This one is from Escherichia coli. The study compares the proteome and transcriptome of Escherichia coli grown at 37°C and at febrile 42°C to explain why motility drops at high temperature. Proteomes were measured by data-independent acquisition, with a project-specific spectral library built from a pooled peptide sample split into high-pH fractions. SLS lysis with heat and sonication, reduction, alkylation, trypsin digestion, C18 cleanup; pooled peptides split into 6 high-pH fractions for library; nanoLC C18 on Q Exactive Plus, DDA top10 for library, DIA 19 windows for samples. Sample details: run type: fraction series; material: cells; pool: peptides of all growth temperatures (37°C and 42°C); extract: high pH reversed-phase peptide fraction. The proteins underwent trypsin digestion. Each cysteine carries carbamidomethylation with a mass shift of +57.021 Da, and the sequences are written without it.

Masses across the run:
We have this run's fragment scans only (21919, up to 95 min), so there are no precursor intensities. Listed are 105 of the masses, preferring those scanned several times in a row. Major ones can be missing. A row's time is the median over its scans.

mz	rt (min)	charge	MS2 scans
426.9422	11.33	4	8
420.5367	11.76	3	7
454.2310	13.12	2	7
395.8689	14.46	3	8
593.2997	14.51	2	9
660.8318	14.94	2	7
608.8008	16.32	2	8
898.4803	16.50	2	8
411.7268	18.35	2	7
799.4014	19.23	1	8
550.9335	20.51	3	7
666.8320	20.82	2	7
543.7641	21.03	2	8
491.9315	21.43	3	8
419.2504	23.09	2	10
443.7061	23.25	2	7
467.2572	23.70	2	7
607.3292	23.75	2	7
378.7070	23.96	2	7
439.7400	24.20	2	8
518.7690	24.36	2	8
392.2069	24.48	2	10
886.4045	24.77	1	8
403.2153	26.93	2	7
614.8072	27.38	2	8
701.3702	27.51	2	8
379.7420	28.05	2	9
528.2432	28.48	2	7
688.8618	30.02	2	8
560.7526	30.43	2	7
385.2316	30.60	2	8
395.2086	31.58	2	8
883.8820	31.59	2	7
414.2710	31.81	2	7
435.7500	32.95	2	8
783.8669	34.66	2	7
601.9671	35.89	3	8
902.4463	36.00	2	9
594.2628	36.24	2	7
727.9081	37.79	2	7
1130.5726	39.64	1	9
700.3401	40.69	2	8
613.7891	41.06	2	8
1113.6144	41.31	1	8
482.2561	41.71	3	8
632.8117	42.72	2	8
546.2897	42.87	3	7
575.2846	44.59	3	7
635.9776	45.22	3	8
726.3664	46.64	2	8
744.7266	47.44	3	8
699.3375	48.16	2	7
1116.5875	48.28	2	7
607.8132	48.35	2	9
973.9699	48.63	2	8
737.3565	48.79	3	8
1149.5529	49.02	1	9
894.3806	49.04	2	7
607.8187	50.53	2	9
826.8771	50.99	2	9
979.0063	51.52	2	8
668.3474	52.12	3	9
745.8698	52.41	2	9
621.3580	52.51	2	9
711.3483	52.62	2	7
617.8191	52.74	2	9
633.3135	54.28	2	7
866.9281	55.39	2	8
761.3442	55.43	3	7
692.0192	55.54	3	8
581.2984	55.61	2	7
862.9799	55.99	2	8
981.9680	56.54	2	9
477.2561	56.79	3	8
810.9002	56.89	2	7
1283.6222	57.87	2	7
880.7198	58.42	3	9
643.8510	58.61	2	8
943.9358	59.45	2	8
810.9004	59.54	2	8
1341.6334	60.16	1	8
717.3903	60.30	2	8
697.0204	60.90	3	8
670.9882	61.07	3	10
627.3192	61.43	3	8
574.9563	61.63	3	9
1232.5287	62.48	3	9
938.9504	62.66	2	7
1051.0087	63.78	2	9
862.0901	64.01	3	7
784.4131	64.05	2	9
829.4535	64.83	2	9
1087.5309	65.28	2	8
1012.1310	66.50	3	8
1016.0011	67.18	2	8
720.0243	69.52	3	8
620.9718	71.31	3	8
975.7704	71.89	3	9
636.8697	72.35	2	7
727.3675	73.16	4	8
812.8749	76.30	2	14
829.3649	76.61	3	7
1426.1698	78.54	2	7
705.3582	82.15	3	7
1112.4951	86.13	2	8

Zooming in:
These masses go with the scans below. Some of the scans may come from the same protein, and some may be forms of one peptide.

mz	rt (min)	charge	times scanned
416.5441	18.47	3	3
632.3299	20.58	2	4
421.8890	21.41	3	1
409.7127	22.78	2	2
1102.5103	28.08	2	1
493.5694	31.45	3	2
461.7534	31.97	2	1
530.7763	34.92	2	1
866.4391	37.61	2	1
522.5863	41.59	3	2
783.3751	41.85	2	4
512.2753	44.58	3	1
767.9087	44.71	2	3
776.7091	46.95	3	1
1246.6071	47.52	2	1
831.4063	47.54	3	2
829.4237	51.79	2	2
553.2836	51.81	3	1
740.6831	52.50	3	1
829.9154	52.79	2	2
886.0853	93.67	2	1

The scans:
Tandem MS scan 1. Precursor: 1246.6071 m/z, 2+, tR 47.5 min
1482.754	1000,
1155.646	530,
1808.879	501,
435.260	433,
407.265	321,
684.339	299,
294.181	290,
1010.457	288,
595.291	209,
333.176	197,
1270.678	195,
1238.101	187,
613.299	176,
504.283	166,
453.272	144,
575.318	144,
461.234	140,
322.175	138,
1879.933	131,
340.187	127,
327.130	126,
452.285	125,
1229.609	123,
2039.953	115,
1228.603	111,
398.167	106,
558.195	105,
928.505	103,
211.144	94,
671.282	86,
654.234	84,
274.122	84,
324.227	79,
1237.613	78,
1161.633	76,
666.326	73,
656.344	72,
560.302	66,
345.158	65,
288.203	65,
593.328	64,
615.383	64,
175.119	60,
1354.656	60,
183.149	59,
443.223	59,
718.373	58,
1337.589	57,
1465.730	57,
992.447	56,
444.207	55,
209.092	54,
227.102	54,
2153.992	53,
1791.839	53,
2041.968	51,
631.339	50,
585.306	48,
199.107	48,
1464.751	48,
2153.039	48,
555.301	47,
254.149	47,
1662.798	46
Leading candidate: EPILCAPNDPDDARPLSAVQGEK (prob. 99%)
Peak labels: 183.149 [int PI-CO], 199.107 [a2], 209.092 [b2-H2O], 211.144 [int PI], 227.102 [b2], 274.122 [int LC], 322.175 [b3-H2O], 324.227 [int PIL], 327.130 [int PND], 333.176 [y3], 340.187 [b3], 345.158 [int LCA], 398.167 [int APND], 435.260 [b4-H2O], 443.223 [y4-H2O], 444.207 [y4-NH3], 453.272 [b4], 461.234 [y4], 560.302 [y5], 585.306 [a5], 595.291 [b5-H2O], 613.299 [b5], 631.339 [y6], 654.234 [int PNDPDD], 656.344 [a6], 666.326 [b6-H2O], 684.339 [b6], 718.373 [y7], 928.505 [y9], 992.447 [b9-H2O], 1010.457 [b9], 1155.646 [y11], 1237.613 [parent-H2O++], 1238.101 [parent-NH3++], 1270.678 [y12], 1337.589 [b12], 1464.751 [y14-H2O], 1465.730 [y14-NH3], 1482.754 [y14], 1791.839 [y17-NH3], 1808.879 [y17], 1879.933 [y18], 2039.953 [y19], 2153.039 [y20]

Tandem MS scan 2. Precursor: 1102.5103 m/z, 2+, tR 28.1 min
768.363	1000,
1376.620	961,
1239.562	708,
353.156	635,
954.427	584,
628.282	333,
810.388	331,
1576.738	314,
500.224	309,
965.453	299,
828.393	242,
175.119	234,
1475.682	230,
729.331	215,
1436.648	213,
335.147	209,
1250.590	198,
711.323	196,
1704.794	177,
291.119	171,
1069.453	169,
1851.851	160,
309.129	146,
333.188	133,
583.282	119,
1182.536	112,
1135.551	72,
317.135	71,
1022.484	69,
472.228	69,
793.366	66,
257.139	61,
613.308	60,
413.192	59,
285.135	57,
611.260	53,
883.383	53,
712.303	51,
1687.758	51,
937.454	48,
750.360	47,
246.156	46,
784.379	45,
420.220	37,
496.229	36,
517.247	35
Leading candidate: NTHFQTVHGLDADGQYSSAR (prob. 99%)
Peak labels: 175.119 [y1], 246.156 [y2], 257.139 [int HF-CO], 285.135 [int HF], 333.188 [y3], 335.147 [b3-H2O], 353.156 [b3], 413.192 [int HFQ], 420.220 [y4], 472.228 [a4], 500.224 [b4], 583.282 [y5], 611.260 [b5-NH3], 628.282 [b5], 711.323 [b6-H2O], 712.303 [b6-NH3], 729.331 [b6], 750.360 [y7-H2O], 768.363 [y7], 810.388 [b7-H2O], 828.393 [b7], 883.383 [y8], 954.427 [y9], 965.453 [b8], 1022.484 [b9], 1069.453 [y10], 1135.551 [b10], 1182.536 [y11], 1239.562 [y12], 1250.590 [b11], 1376.620 [y13], 1436.648 [b13], 1475.682 [y14], 1576.738 [y15], 1687.758 [y16-NH3], 1704.794 [y16], 1851.851 [y17]

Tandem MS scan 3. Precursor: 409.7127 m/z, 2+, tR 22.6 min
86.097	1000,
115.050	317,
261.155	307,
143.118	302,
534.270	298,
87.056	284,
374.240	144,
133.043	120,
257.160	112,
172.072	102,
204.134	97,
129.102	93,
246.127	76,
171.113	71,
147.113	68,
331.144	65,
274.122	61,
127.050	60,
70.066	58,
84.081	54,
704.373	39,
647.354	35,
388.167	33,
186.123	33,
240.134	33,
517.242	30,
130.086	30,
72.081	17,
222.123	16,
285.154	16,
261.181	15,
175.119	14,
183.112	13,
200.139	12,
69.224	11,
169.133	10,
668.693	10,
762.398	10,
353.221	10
Leading candidate: GGGLCLGGK (prob. 99%)
Peak labels: 84.081 [imm(K-NH3)], 86.097 [imm(L/I)], 87.056 [a2], 115.050 [b2], 129.102 [y1-H2O], 130.086 [y1-NH3], 133.043 [imm(C(cam))], 143.118 [int GL-CO], 147.113 [y1], 171.113 [int GL], 172.072 [b3], 186.123 [y2-H2O], 204.134 [y2], 246.127 [int LC-CO], 257.160 [a4], 261.155 [y3], 274.122 [int LC], 285.154 [b4], 331.144 [int GLC], 374.240 [y4], 388.167 [int GGLC], 517.242 [y5-NH3], 534.270 [y5], 647.354 [y6], 704.373 [y7]

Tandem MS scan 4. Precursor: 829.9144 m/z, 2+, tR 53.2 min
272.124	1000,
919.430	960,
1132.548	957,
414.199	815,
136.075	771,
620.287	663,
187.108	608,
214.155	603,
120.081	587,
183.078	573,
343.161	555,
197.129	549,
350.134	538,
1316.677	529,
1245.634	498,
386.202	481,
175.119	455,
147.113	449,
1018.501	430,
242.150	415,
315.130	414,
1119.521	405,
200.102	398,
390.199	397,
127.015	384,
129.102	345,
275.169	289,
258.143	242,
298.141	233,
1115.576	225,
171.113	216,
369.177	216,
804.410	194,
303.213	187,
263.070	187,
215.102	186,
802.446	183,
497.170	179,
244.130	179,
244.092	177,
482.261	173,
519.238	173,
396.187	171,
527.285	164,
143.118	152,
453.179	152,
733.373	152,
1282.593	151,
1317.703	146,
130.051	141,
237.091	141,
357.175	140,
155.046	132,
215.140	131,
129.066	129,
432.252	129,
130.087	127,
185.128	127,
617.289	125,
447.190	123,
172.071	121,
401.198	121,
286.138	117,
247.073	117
Leading candidate: GDVAALNVDALTEDQK (prob. 99%)
Peak labels: 129.102 [y1-H2O], 130.087 [y1-NH3], 143.118 [int VA-CO], 147.113 [y1], 155.046 [b2-H2O], 171.113 [int VA], 185.128 [int AL], 187.108 [int DV-CO], 197.129 [int LT-H2O], 215.102 [int DV], 215.140 [int LT], 242.150 [int VAA], 244.092 [int DQ], 244.130 [a3], 258.143 [y2-NH3], 272.124 [b3], 275.169 [y2], 286.138 [int DVA], 343.161 [b4], 357.175 [int DVAA], 386.202 [a5], 390.199 [y3], 396.187 [b5-H2O], 414.199 [b5], 519.238 [y4], 527.285 [b6], 620.287 [y5], 733.373 [y6], 804.410 [y7], 919.430 [y8], 1018.501 [y9], 1132.548 [y10], 1245.634 [y11], 1316.677 [y12]

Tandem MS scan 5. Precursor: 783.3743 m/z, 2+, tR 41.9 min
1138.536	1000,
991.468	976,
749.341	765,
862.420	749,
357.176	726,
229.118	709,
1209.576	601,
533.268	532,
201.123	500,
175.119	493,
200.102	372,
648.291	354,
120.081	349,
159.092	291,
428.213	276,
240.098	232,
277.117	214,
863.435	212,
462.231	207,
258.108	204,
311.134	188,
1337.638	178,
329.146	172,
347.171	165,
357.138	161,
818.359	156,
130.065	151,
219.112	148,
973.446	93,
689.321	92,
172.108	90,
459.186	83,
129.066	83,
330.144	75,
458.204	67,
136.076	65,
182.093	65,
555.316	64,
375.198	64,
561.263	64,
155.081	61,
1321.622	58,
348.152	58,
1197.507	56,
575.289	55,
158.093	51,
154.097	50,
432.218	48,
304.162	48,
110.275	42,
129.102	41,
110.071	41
Leading candidate: VEQAFELTDASAER (prob. 99%)
Peak labels: 120.081 [imm(F)], 158.093 [y1-NH3], 172.108 [int QA-CO], 175.119 [y1], 200.102 [int QA], 201.123 [a2], 219.112 [int AF], 229.118 [b2], 240.098 [int EQ-H2O], 258.108 [int EQ], 277.117 [int FE], 304.162 [y2], 311.134 [int EQA-H2O], 329.146 [int EQA], 347.171 [int QAF], 357.176 [b3], 375.198 [y3], 428.213 [b4], 462.231 [y4], 533.268 [y5], 561.263 [y10-NH3++], 648.291 [y6], 749.341 [y7], 862.420 [y8], 991.468 [y9], 1138.536 [y10], 1209.576 [y11], 1337.638 [y12]

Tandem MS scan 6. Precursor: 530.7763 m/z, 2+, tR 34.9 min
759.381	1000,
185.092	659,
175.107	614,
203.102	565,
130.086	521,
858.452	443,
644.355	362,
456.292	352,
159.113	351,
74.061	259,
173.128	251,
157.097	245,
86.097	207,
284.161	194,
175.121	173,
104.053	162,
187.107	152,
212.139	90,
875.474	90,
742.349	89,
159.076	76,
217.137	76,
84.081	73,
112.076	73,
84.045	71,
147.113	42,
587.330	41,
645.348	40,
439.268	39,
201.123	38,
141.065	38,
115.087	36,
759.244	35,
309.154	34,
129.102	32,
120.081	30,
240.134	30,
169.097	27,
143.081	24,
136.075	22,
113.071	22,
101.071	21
Leading candidate: TTVN[Deamidated]GMPALR (prob. 30%); or other (prob. 70%)
Peak labels: 74.061 [a1], 86.097 [imm(L/I)], 104.053 [imm(M)], 169.097 [int PA], 173.128 [int TV-CO], 175.107 [a2], 175.121 [y1], 185.092 [b2-H2O], 201.123 [int TV], 203.102 [b2], 284.161 [b3-H2O], 439.268 [y4-NH3], 456.292 [y4], 587.330 [y5], 644.355 [y6], 742.349 [y7-NH3], 759.381 [y7], 858.452 [y8]

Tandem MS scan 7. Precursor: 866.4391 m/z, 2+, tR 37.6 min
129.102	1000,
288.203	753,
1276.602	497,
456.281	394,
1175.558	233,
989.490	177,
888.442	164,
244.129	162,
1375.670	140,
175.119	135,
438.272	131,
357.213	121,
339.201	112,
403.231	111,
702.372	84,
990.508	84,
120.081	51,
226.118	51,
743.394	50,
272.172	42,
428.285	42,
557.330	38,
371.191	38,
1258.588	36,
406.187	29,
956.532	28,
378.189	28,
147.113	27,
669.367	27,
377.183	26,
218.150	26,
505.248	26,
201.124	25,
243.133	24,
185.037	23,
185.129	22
Leading candidate: LDKVTGETGEAIDDLR (prob. 99%)
Peak labels: 175.119 [y1], 185.129 [int AI], 201.124 [a2], 244.129 [int DK], 288.203 [y2], 339.201 [b3-H2O], 357.213 [b3], 371.191 [int GEAI], 403.231 [y3], 428.285 [a4], 438.272 [b4-H2O], 456.281 [b4], 557.330 [b5], 702.372 [y6], 743.394 [b7], 888.442 [y8], 989.490 [y9], 1175.558 [y11], 1258.588 [y12-H2O], 1276.602 [y12], 1375.670 [y13]

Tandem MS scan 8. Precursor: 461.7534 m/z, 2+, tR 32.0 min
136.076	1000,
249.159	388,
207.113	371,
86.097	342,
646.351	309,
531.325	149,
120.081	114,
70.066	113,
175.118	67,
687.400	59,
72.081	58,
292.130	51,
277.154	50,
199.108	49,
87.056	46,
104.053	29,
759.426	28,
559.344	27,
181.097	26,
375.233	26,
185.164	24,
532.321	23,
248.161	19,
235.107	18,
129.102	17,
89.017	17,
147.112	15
Leading candidate: YLDGVTVR (prob. 99%)
Peak labels: 72.081 [imm(V)], 86.097 [imm(L/I)], 136.076 [imm(Y)], 175.118 [y1], 249.159 [a2], 277.154 [b2], 375.233 [y3], 531.325 [y5], 646.351 [y6]

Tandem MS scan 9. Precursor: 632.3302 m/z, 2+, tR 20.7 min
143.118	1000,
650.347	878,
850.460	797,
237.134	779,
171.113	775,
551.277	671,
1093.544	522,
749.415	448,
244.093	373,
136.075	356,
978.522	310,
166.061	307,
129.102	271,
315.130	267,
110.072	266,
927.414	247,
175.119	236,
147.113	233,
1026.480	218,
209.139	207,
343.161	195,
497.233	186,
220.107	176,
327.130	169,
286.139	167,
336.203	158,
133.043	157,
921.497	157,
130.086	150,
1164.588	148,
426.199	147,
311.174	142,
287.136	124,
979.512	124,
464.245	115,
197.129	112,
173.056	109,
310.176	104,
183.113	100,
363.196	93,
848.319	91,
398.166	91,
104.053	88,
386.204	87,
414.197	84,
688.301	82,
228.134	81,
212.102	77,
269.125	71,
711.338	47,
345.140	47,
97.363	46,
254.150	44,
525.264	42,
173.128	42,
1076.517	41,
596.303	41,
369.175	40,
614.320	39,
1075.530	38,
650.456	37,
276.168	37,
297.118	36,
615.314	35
Leading candidate: VADGATVVSTSTR (prob. 99%)
Peak labels: 143.118 [a2], 171.113 [b2], 173.056 [int DG], 175.119 [y1], 244.093 [int ADG], 276.168 [y2], 286.139 [b3], 315.130 [int ADGA], 343.161 [b4], 345.140 [int DGAT], 363.196 [y3], 386.204 [a5], 414.197 [b5], 464.245 [y4], 497.233 [b6-H2O], 551.277 [y5], 596.303 [b7-H2O], 614.320 [b7], 650.347 [y6], 749.415 [y7], 850.460 [y8], 921.497 [y9], 978.522 [y10], 1075.530 [y11-H2O], 1076.517 [y11-NH3], 1093.544 [y11], 1164.588 [y12]

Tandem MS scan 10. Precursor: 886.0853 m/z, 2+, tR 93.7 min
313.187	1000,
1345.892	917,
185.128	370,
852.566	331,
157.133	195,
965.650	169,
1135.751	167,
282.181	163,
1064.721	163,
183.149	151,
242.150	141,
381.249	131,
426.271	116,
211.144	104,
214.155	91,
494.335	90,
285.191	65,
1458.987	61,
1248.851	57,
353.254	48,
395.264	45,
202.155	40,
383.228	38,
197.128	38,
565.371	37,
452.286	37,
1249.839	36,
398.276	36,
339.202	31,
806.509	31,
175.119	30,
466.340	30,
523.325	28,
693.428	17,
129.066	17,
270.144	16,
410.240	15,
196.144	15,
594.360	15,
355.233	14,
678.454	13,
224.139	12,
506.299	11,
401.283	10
Leading candidate: ALQLPIAVLPVAALLLR (prob. 99%)
Peak labels: 157.133 [a2], 175.119 [y1], 183.149 [int LP-CO], 185.128 [b2], 197.128 [int PV], 211.144 [int LP], 214.155 [int LQ-CO], 242.150 [int LQ], 282.181 [int PIA], 285.191 [a3], 313.187 [b3], 339.202 [int QLP], 355.233 [int LQL], 381.249 [int PIAV], 395.264 [int LPIA], 398.276 [a4], 401.283 [y3], 426.271 [b4], 452.286 [int LQLP], 494.335 [int PIAVL], 506.299 [b5-NH3], 523.325 [b5], 565.371 [int PVAALL], 806.509 [b8], 852.566 [y8], 965.650 [y9], 1064.721 [y10], 1135.751 [y11], 1248.851 [y12], 1345.892 [y13], 1458.987 [y14]

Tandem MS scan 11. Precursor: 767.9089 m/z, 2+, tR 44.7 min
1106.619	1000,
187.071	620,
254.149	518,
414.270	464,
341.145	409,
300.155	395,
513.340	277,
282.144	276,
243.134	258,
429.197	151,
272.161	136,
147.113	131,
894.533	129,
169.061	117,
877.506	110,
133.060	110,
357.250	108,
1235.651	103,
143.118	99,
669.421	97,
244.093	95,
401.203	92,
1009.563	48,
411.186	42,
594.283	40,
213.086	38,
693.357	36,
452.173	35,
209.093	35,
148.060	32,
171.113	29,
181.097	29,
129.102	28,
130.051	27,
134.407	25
Leading candidate: EGIEPDQPGVVGPIK (prob. 99%)
Peak labels: 129.102 [y1-H2O], 143.118 [int GI-CO], 147.113 [y1], 169.061 [b2-H2O], 171.113 [int GI], 187.071 [b2], 213.086 [int PD], 243.134 [int IE], 244.093 [int DQ], 254.149 [int PGV], 272.161 [a3], 282.144 [b3-H2O], 300.155 [b3], 341.145 [int PDQ], 357.250 [y3], 401.203 [a4], 411.186 [b4-H2O], 414.270 [y4], 429.197 [b4], 513.340 [y5], 594.283 [int PDQPGV], 669.421 [y7], 877.506 [y9-NH3], 894.533 [y9], 1009.563 [y10], 1106.619 [y11], 1235.651 [y12]

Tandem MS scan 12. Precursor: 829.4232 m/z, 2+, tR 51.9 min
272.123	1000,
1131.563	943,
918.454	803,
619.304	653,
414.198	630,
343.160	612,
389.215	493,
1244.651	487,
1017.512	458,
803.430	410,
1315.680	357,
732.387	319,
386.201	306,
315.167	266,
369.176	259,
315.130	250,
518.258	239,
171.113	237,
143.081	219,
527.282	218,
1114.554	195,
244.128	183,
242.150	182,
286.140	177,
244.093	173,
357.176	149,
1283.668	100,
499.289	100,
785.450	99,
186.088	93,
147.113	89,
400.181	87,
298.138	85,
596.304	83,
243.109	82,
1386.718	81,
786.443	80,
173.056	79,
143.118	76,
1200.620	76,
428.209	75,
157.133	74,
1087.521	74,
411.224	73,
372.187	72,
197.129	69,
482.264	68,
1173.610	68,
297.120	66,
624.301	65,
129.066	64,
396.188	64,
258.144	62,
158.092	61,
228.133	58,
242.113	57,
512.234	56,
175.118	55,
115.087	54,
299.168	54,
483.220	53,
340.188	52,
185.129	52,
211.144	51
Leading candidate: GDVAALNVDALTENQK (prob. 99%)
Peak labels: 115.087 [int AA-CO], 143.081 [int AA], 143.118 [int VA-CO], 147.113 [y1], 157.133 [int AL-CO], 171.113 [int VA], 173.056 [b2], 185.129 [int AL], 228.133 [int LN], 242.150 [int VAA], 243.109 [int NQ], 244.093 [int EN], 244.128 [a3], 258.144 [y2-NH3], 272.123 [b3], 286.140 [int DVA], 315.167 [a4], 343.160 [b4], 357.176 [int DVAA], 372.187 [y3-NH3], 386.201 [a5], 389.215 [y3], 396.188 [b5-H2O], 400.181 [int NVDA], 414.198 [b5], 499.289 [a6], 518.258 [y4], 527.282 [b6], 619.304 [y5], 624.301 [b7-NH3], 732.387 [y6], 803.430 [y7], 918.454 [y8], 1017.512 [y9], 1114.554 [y10-NH3], 1131.563 [y10], 1244.651 [y11], 1315.680 [y12], 1386.718 [y13]

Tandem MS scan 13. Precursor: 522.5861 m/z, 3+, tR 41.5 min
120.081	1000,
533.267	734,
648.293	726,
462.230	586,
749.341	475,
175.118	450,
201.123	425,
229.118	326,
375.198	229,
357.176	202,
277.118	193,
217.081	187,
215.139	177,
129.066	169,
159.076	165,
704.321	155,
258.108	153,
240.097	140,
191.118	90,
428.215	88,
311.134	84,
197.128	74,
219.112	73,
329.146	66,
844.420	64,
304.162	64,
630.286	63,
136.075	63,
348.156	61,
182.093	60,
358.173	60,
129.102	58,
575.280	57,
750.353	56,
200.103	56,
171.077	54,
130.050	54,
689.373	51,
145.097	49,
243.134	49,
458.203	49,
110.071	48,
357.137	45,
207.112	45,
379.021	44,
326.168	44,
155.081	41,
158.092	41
The same neutral mass as scan 5, in a different charge state and at about the same time. The peaks in common include scan 5's b4, y1, y2, y3, y4, y5, y6 and y7.
Leading candidate: VEQAFELTDASAER (prob. 99%)
Peak labels: 120.081 [imm(F)], 158.092 [y1-NH3], 159.076 [int AS], 175.118 [y1], 191.118 [int AF-CO], 197.128 [int LT-H2O], 200.103 [int QA], 201.123 [a2], 215.139 [int LT], 217.081 [int TD], 219.112 [int AF], 229.118 [b2], 240.097 [int EQ-H2O], 243.134 [int EL], 258.108 [int EQ], 277.118 [int FE], 304.162 [y2], 311.134 [int EQA-H2O], 329.146 [int EQA], 348.156 [int AFE], 357.176 [b3], 358.173 [y3-NH3], 375.198 [y3], 428.215 [b4], 462.230 [y4], 533.267 [y5], 575.280 [b5], 630.286 [y6-H2O], 648.293 [y6], 704.321 [b6], 749.341 [y7], 844.420 [y8-H2O]

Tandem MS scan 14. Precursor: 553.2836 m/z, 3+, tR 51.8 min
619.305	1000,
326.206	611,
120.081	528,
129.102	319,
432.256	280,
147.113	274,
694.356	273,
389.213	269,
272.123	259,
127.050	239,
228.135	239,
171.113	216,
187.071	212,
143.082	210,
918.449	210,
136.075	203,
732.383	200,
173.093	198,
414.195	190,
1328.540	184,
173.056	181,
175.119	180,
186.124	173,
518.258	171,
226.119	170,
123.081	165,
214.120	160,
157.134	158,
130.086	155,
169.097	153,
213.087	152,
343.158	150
The same neutral mass as scan 12, in a different charge state and at about the same time. The peaks in common include scan 12's b4, b5, y1, y3, y4, y5, y6 and y8.
Leading candidate: GDVAALNVDALTENQK (prob. 99%)
Peak labels: 129.102 [y1-H2O], 130.086 [y1-NH3], 147.113 [y1], 173.056 [b2], 272.123 [b3], 343.158 [b4], 389.213 [y3], 414.195 [b5], 518.258 [y4], 619.305 [y5], 732.383 [y6], 918.449 [y8]

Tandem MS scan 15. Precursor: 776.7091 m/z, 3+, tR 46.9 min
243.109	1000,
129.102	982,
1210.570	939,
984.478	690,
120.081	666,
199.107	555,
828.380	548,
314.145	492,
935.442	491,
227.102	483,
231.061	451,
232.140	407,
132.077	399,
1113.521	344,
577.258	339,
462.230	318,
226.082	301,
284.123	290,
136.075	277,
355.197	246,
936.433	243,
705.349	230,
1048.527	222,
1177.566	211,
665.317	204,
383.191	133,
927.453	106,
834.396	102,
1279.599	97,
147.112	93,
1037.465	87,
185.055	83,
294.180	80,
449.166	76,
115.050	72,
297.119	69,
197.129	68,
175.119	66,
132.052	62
Leading candidate: unidentified

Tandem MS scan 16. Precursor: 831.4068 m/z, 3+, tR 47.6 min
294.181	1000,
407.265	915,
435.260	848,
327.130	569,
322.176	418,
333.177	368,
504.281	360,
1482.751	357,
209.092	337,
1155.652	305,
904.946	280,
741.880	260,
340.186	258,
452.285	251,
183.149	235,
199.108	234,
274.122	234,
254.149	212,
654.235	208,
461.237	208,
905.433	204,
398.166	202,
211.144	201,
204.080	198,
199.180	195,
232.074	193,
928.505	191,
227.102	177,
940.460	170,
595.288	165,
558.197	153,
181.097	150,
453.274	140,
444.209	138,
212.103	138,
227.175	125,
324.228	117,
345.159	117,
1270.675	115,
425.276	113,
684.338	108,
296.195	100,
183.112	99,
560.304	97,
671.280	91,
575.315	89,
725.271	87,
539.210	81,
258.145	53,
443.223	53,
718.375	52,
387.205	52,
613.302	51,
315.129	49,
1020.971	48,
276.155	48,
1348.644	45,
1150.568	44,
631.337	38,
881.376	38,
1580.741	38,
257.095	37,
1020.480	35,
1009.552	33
The same neutral mass as scan 1, at another charge and at about the same time. The peaks in common include scan 1's y4, y5, y6, y7, y9, y11, y12 and y14.
Leading candidate: EPILCAPNDPDDARPLSAVQGEK (prob. 99%)
Peak labels: 183.149 [int PI-CO], 199.108 [a2], 199.180 [int IL-CO], 204.080 [int CA-CO], 209.092 [b2-H2O], 211.144 [int PI], 212.103 [int PN], 227.102 [b2], 227.175 [int IL], 232.074 [int CA], 258.145 [y2-H2O], 274.122 [int LC], 276.155 [y2], 315.129 [int QGE], 322.176 [b3-H2O], 324.228 [int PIL], 327.130 [int PND], 333.177 [y3], 340.186 [b3], 345.159 [int LCA], 387.205 [int ILC], 398.166 [int APND], 425.276 [a4], 435.260 [b4-H2O], 443.223 [y4-H2O], 444.209 [y4-NH3], 453.274 [b4], 461.237 [y4], 539.210 [int PNDPD], 560.304 [y5], 595.288 [b5-H2O], 613.302 [b5], 631.337 [y6], 654.235 [int PNDPDD], 684.338 [b6], 718.375 [y7], 741.880 [y14++], 904.946 [y17++], 928.505 [y9], 940.460 [y18++], 1020.480 [y19++], 1155.652 [y11], 1270.675 [y12], 1482.751 [y14], 1580.741 [y15-NH3]

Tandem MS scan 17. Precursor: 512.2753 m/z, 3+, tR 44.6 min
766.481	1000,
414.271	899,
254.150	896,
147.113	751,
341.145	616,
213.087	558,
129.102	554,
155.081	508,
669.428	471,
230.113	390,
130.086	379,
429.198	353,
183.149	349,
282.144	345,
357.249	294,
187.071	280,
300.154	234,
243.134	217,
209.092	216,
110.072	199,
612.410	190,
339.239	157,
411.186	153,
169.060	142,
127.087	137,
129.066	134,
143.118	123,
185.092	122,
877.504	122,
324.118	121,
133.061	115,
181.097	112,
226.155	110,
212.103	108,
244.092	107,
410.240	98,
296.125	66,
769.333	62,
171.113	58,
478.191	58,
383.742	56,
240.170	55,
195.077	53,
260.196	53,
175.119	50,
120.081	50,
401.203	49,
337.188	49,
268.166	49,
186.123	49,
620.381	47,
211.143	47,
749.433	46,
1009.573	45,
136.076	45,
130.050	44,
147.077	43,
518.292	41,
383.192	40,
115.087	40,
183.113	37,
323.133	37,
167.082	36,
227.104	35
The same neutral mass as scan 11, in a different charge state and at about the same time. The peaks in common include scan 11's b2, b3, b4, y1, y3, y4, y7 and y10.
Leading candidate: EGIEPDQPGVVGPIK (prob. 99%)
Peak labels: 127.087 [int PG-CO], 129.102 [y1-H2O], 130.086 [y1-NH3], 143.118 [int GI-CO], 147.113 [y1], 155.081 [int PG], 169.060 [b2-H2O], 171.113 [int GI], 183.149 [int PI-CO], 185.092 [int PD-CO], 187.071 [b2], 209.092 [int EP-H2O], 211.143 [int PI], 213.087 [int PD], 227.104 [int EP], 243.134 [int IE], 244.092 [int DQ], 254.150 [int PGV], 260.196 [y2], 268.166 [int GPI], 282.144 [b3-H2O], 300.154 [b3], 339.239 [y3-H2O], 341.145 [int PDQ], 357.249 [y3], 383.742 [y8++], 401.203 [a4], 410.240 [int PGVVG], 411.186 [b4-H2O], 414.271 [y4], 429.198 [b4], 612.410 [y6], 669.428 [y7], 766.481 [y8], 769.333 [b7], 1009.573 [y10]

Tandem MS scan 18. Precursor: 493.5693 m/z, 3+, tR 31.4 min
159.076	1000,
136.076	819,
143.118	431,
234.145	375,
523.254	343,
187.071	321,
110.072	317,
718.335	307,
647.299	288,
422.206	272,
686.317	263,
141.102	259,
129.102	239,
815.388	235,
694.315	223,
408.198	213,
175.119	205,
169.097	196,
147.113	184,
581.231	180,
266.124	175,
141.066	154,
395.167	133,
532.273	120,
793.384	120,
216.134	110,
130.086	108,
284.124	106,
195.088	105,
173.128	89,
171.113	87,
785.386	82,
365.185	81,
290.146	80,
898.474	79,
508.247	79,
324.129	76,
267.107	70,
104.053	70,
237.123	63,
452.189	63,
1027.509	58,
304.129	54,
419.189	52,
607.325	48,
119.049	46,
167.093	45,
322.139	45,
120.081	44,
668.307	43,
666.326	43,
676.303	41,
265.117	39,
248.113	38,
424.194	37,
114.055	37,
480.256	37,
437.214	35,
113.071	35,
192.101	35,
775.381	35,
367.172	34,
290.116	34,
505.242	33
Leading candidate: DAAGHELVYTGMSK (prob. 99%)
Peak labels: 104.053 [imm(M)], 110.072 [imm(H)], 129.102 [y1-H2O], 130.086 [y1-NH3], 136.076 [imm(Y)], 147.113 [y1], 159.076 [a2], 167.093 [int GH-CO], 187.071 [b2], 195.088 [int GH], 216.134 [y2-H2O], 234.145 [y2], 237.123 [int YT-CO], 265.117 [int YT], 266.124 [int AGH], 267.107 [int HE], 290.116 [int TGM], 304.129 [int YTG-H2O], 322.139 [int YTG], 324.129 [int GHE], 365.185 [y3], 395.167 [int AGHE], 422.206 [y4], 424.194 [a5], 437.214 [int GHEL], 452.189 [b5], 505.242 [y5-H2O], 523.254 [y5], 581.231 [b6], 668.307 [y6-H2O], 676.303 [b7-H2O], 686.317 [y6], 694.315 [b7], 785.386 [y7], 793.384 [b8], 898.474 [y8], 1027.509 [y9]
Likely also present: GIPADLEDR/2 at m/z 493.25, with 171.113 [b2], 175.119 [y1], 290.146 [y2], 419.189 [y3], 532.273 [y4], 647.299 [y5], 718.335 [y6], 815.388 [y7]

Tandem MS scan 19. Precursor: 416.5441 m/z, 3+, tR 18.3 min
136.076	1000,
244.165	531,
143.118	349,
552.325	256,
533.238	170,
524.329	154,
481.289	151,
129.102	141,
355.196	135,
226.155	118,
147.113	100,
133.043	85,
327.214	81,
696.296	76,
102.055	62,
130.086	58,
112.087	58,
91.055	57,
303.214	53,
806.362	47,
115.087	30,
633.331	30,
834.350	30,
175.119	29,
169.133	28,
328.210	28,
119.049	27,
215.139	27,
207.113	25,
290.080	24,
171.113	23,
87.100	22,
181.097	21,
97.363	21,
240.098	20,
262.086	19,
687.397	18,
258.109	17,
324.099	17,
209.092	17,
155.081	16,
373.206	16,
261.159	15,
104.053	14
Leading candidate: GIRPGAYCEPK (prob. 99%)
Peak labels: 102.055 [imm(E)], 112.087 [imm(R-NH3)], 129.102 [y1-H2O], 130.086 [y1-NH3], 133.043 [imm(C(cam))], 136.076 [imm(Y)], 143.118 [a2], 147.113 [y1], 155.081 [int PG], 171.113 [b2], 226.155 [y2-H2O], 244.165 [y2], 262.086 [int CE-CO], 290.080 [int CE], 324.099 [int YC], 327.214 [b3], 355.196 [y3-H2O], 373.206 [y3], 481.289 [b5], 524.329 [a6], 533.238 [y4], 552.325 [b6], 696.296 [y5]

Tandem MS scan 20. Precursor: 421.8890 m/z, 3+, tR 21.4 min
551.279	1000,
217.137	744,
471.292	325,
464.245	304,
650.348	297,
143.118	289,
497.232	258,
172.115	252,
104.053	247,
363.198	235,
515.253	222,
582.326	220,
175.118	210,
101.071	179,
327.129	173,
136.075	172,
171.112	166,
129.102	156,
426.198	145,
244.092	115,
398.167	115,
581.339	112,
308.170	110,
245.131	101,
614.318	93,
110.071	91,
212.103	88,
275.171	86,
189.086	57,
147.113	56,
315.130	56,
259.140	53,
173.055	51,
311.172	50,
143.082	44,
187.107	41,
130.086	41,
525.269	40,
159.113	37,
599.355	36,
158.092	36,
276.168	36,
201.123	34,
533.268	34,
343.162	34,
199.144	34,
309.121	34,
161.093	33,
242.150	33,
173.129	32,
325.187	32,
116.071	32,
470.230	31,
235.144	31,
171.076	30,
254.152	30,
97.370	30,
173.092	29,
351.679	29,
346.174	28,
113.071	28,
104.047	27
The same neutral mass as scan 9, at another charge. The peaks in common include scan 9's b4, b7, y1, y2, y3, y4, y5 and y6.
Leading candidate: VADGATVVSTSTR (prob. 99%)
Peak labels: 143.118 [a2], 158.092 [y1-NH3], 159.113 [int VS-CO], 161.093 [int ST-CO], 171.076 [int ST-H2O], 171.112 [b2], 173.055 [int DG], 173.092 [int AT], 173.129 [int TV-CO], 175.118 [y1], 187.107 [int VS], 189.086 [int ST], 199.144 [int VV], 201.123 [int TV], 244.092 [int ADG], 259.140 [y2-NH3], 276.168 [y2], 315.130 [int ADGA], 343.162 [b4], 346.174 [y3-NH3], 363.198 [y3], 464.245 [y4], 497.232 [b6-H2O], 515.253 [b6], 533.268 [y5-H2O], 551.279 [y5], 614.318 [b7], 650.348 [y6]

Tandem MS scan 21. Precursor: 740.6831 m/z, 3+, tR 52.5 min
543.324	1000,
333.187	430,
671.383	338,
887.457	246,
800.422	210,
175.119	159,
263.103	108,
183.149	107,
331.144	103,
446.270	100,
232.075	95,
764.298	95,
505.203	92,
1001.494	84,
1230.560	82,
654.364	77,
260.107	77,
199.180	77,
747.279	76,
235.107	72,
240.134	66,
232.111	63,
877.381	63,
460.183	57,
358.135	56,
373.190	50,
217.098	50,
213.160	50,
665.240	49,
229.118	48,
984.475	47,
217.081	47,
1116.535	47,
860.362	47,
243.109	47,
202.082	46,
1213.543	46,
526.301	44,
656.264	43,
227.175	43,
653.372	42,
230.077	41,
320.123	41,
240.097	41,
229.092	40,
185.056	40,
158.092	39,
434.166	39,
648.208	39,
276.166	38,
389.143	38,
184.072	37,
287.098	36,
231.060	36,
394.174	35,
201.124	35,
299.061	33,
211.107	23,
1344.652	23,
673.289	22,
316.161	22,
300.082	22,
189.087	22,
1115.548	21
Leading candidate: none found

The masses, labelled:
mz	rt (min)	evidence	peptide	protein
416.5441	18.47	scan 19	GIRPGAYCEPK	acnB
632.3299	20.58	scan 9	VADGATVVSTSTR	acnB
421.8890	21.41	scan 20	VADGATVVSTSTR	acnB
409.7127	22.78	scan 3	GGGLCLGGK	acnB
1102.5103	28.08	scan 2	NTHFQTVHGLDADGQYSSAR	dacA
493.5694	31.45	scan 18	DAAGHELVYTGMSK	leuS
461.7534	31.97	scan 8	YLDGVTVR	leuS
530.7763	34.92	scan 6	TTVN[Deamidated]GMPALR (only a guess)	leuS, if the peptide is right
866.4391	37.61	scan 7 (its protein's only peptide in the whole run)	LDKVTGETGEAIDDLR	ygfB (rests on one peptide)
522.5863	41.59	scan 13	VEQAFELTDASAER	acnB
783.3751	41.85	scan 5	VEQAFELTDASAER	acnB
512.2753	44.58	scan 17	EGIEPDQPGVVGPIK	acnB
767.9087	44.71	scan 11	EGIEPDQPGVVGPIK	acnB
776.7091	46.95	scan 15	unlabelled	-
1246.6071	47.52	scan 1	EPILCAPNDPDDARPLSAVQGEK	acnB
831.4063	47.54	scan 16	EPILCAPNDPDDARPLSAVQGEK	acnB
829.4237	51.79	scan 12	GDVAALNVDALTENQK	leuS
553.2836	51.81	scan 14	GDVAALNVDALTENQK	leuS
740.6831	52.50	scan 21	unlabelled	-
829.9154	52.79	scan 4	GDVAALNVDALTEDQK	leuS (or a close relative)
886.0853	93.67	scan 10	ALQLPIAVLPVAALLLR	nagE

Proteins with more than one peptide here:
- Scans 1, 3, 5, 9, 11, 13, 16, 17, 19 and 20: 6 peptides of Aconitate hydratase B (acnB, P36683). These scans cover residues 207-221, 269-277, 397-407, 589-602, 679-701 and 779-791 of its 865 residues.
- Scans 4, 8, 12, 14 and 18: 4 peptides of Leucine--tRNA ligase (leuS, P07813). These scans cover residues 606-619, 684-699 and 838-845 of its 860 residues. 1 of the peptides could also come from a close relative. Scan 6 may belong here too.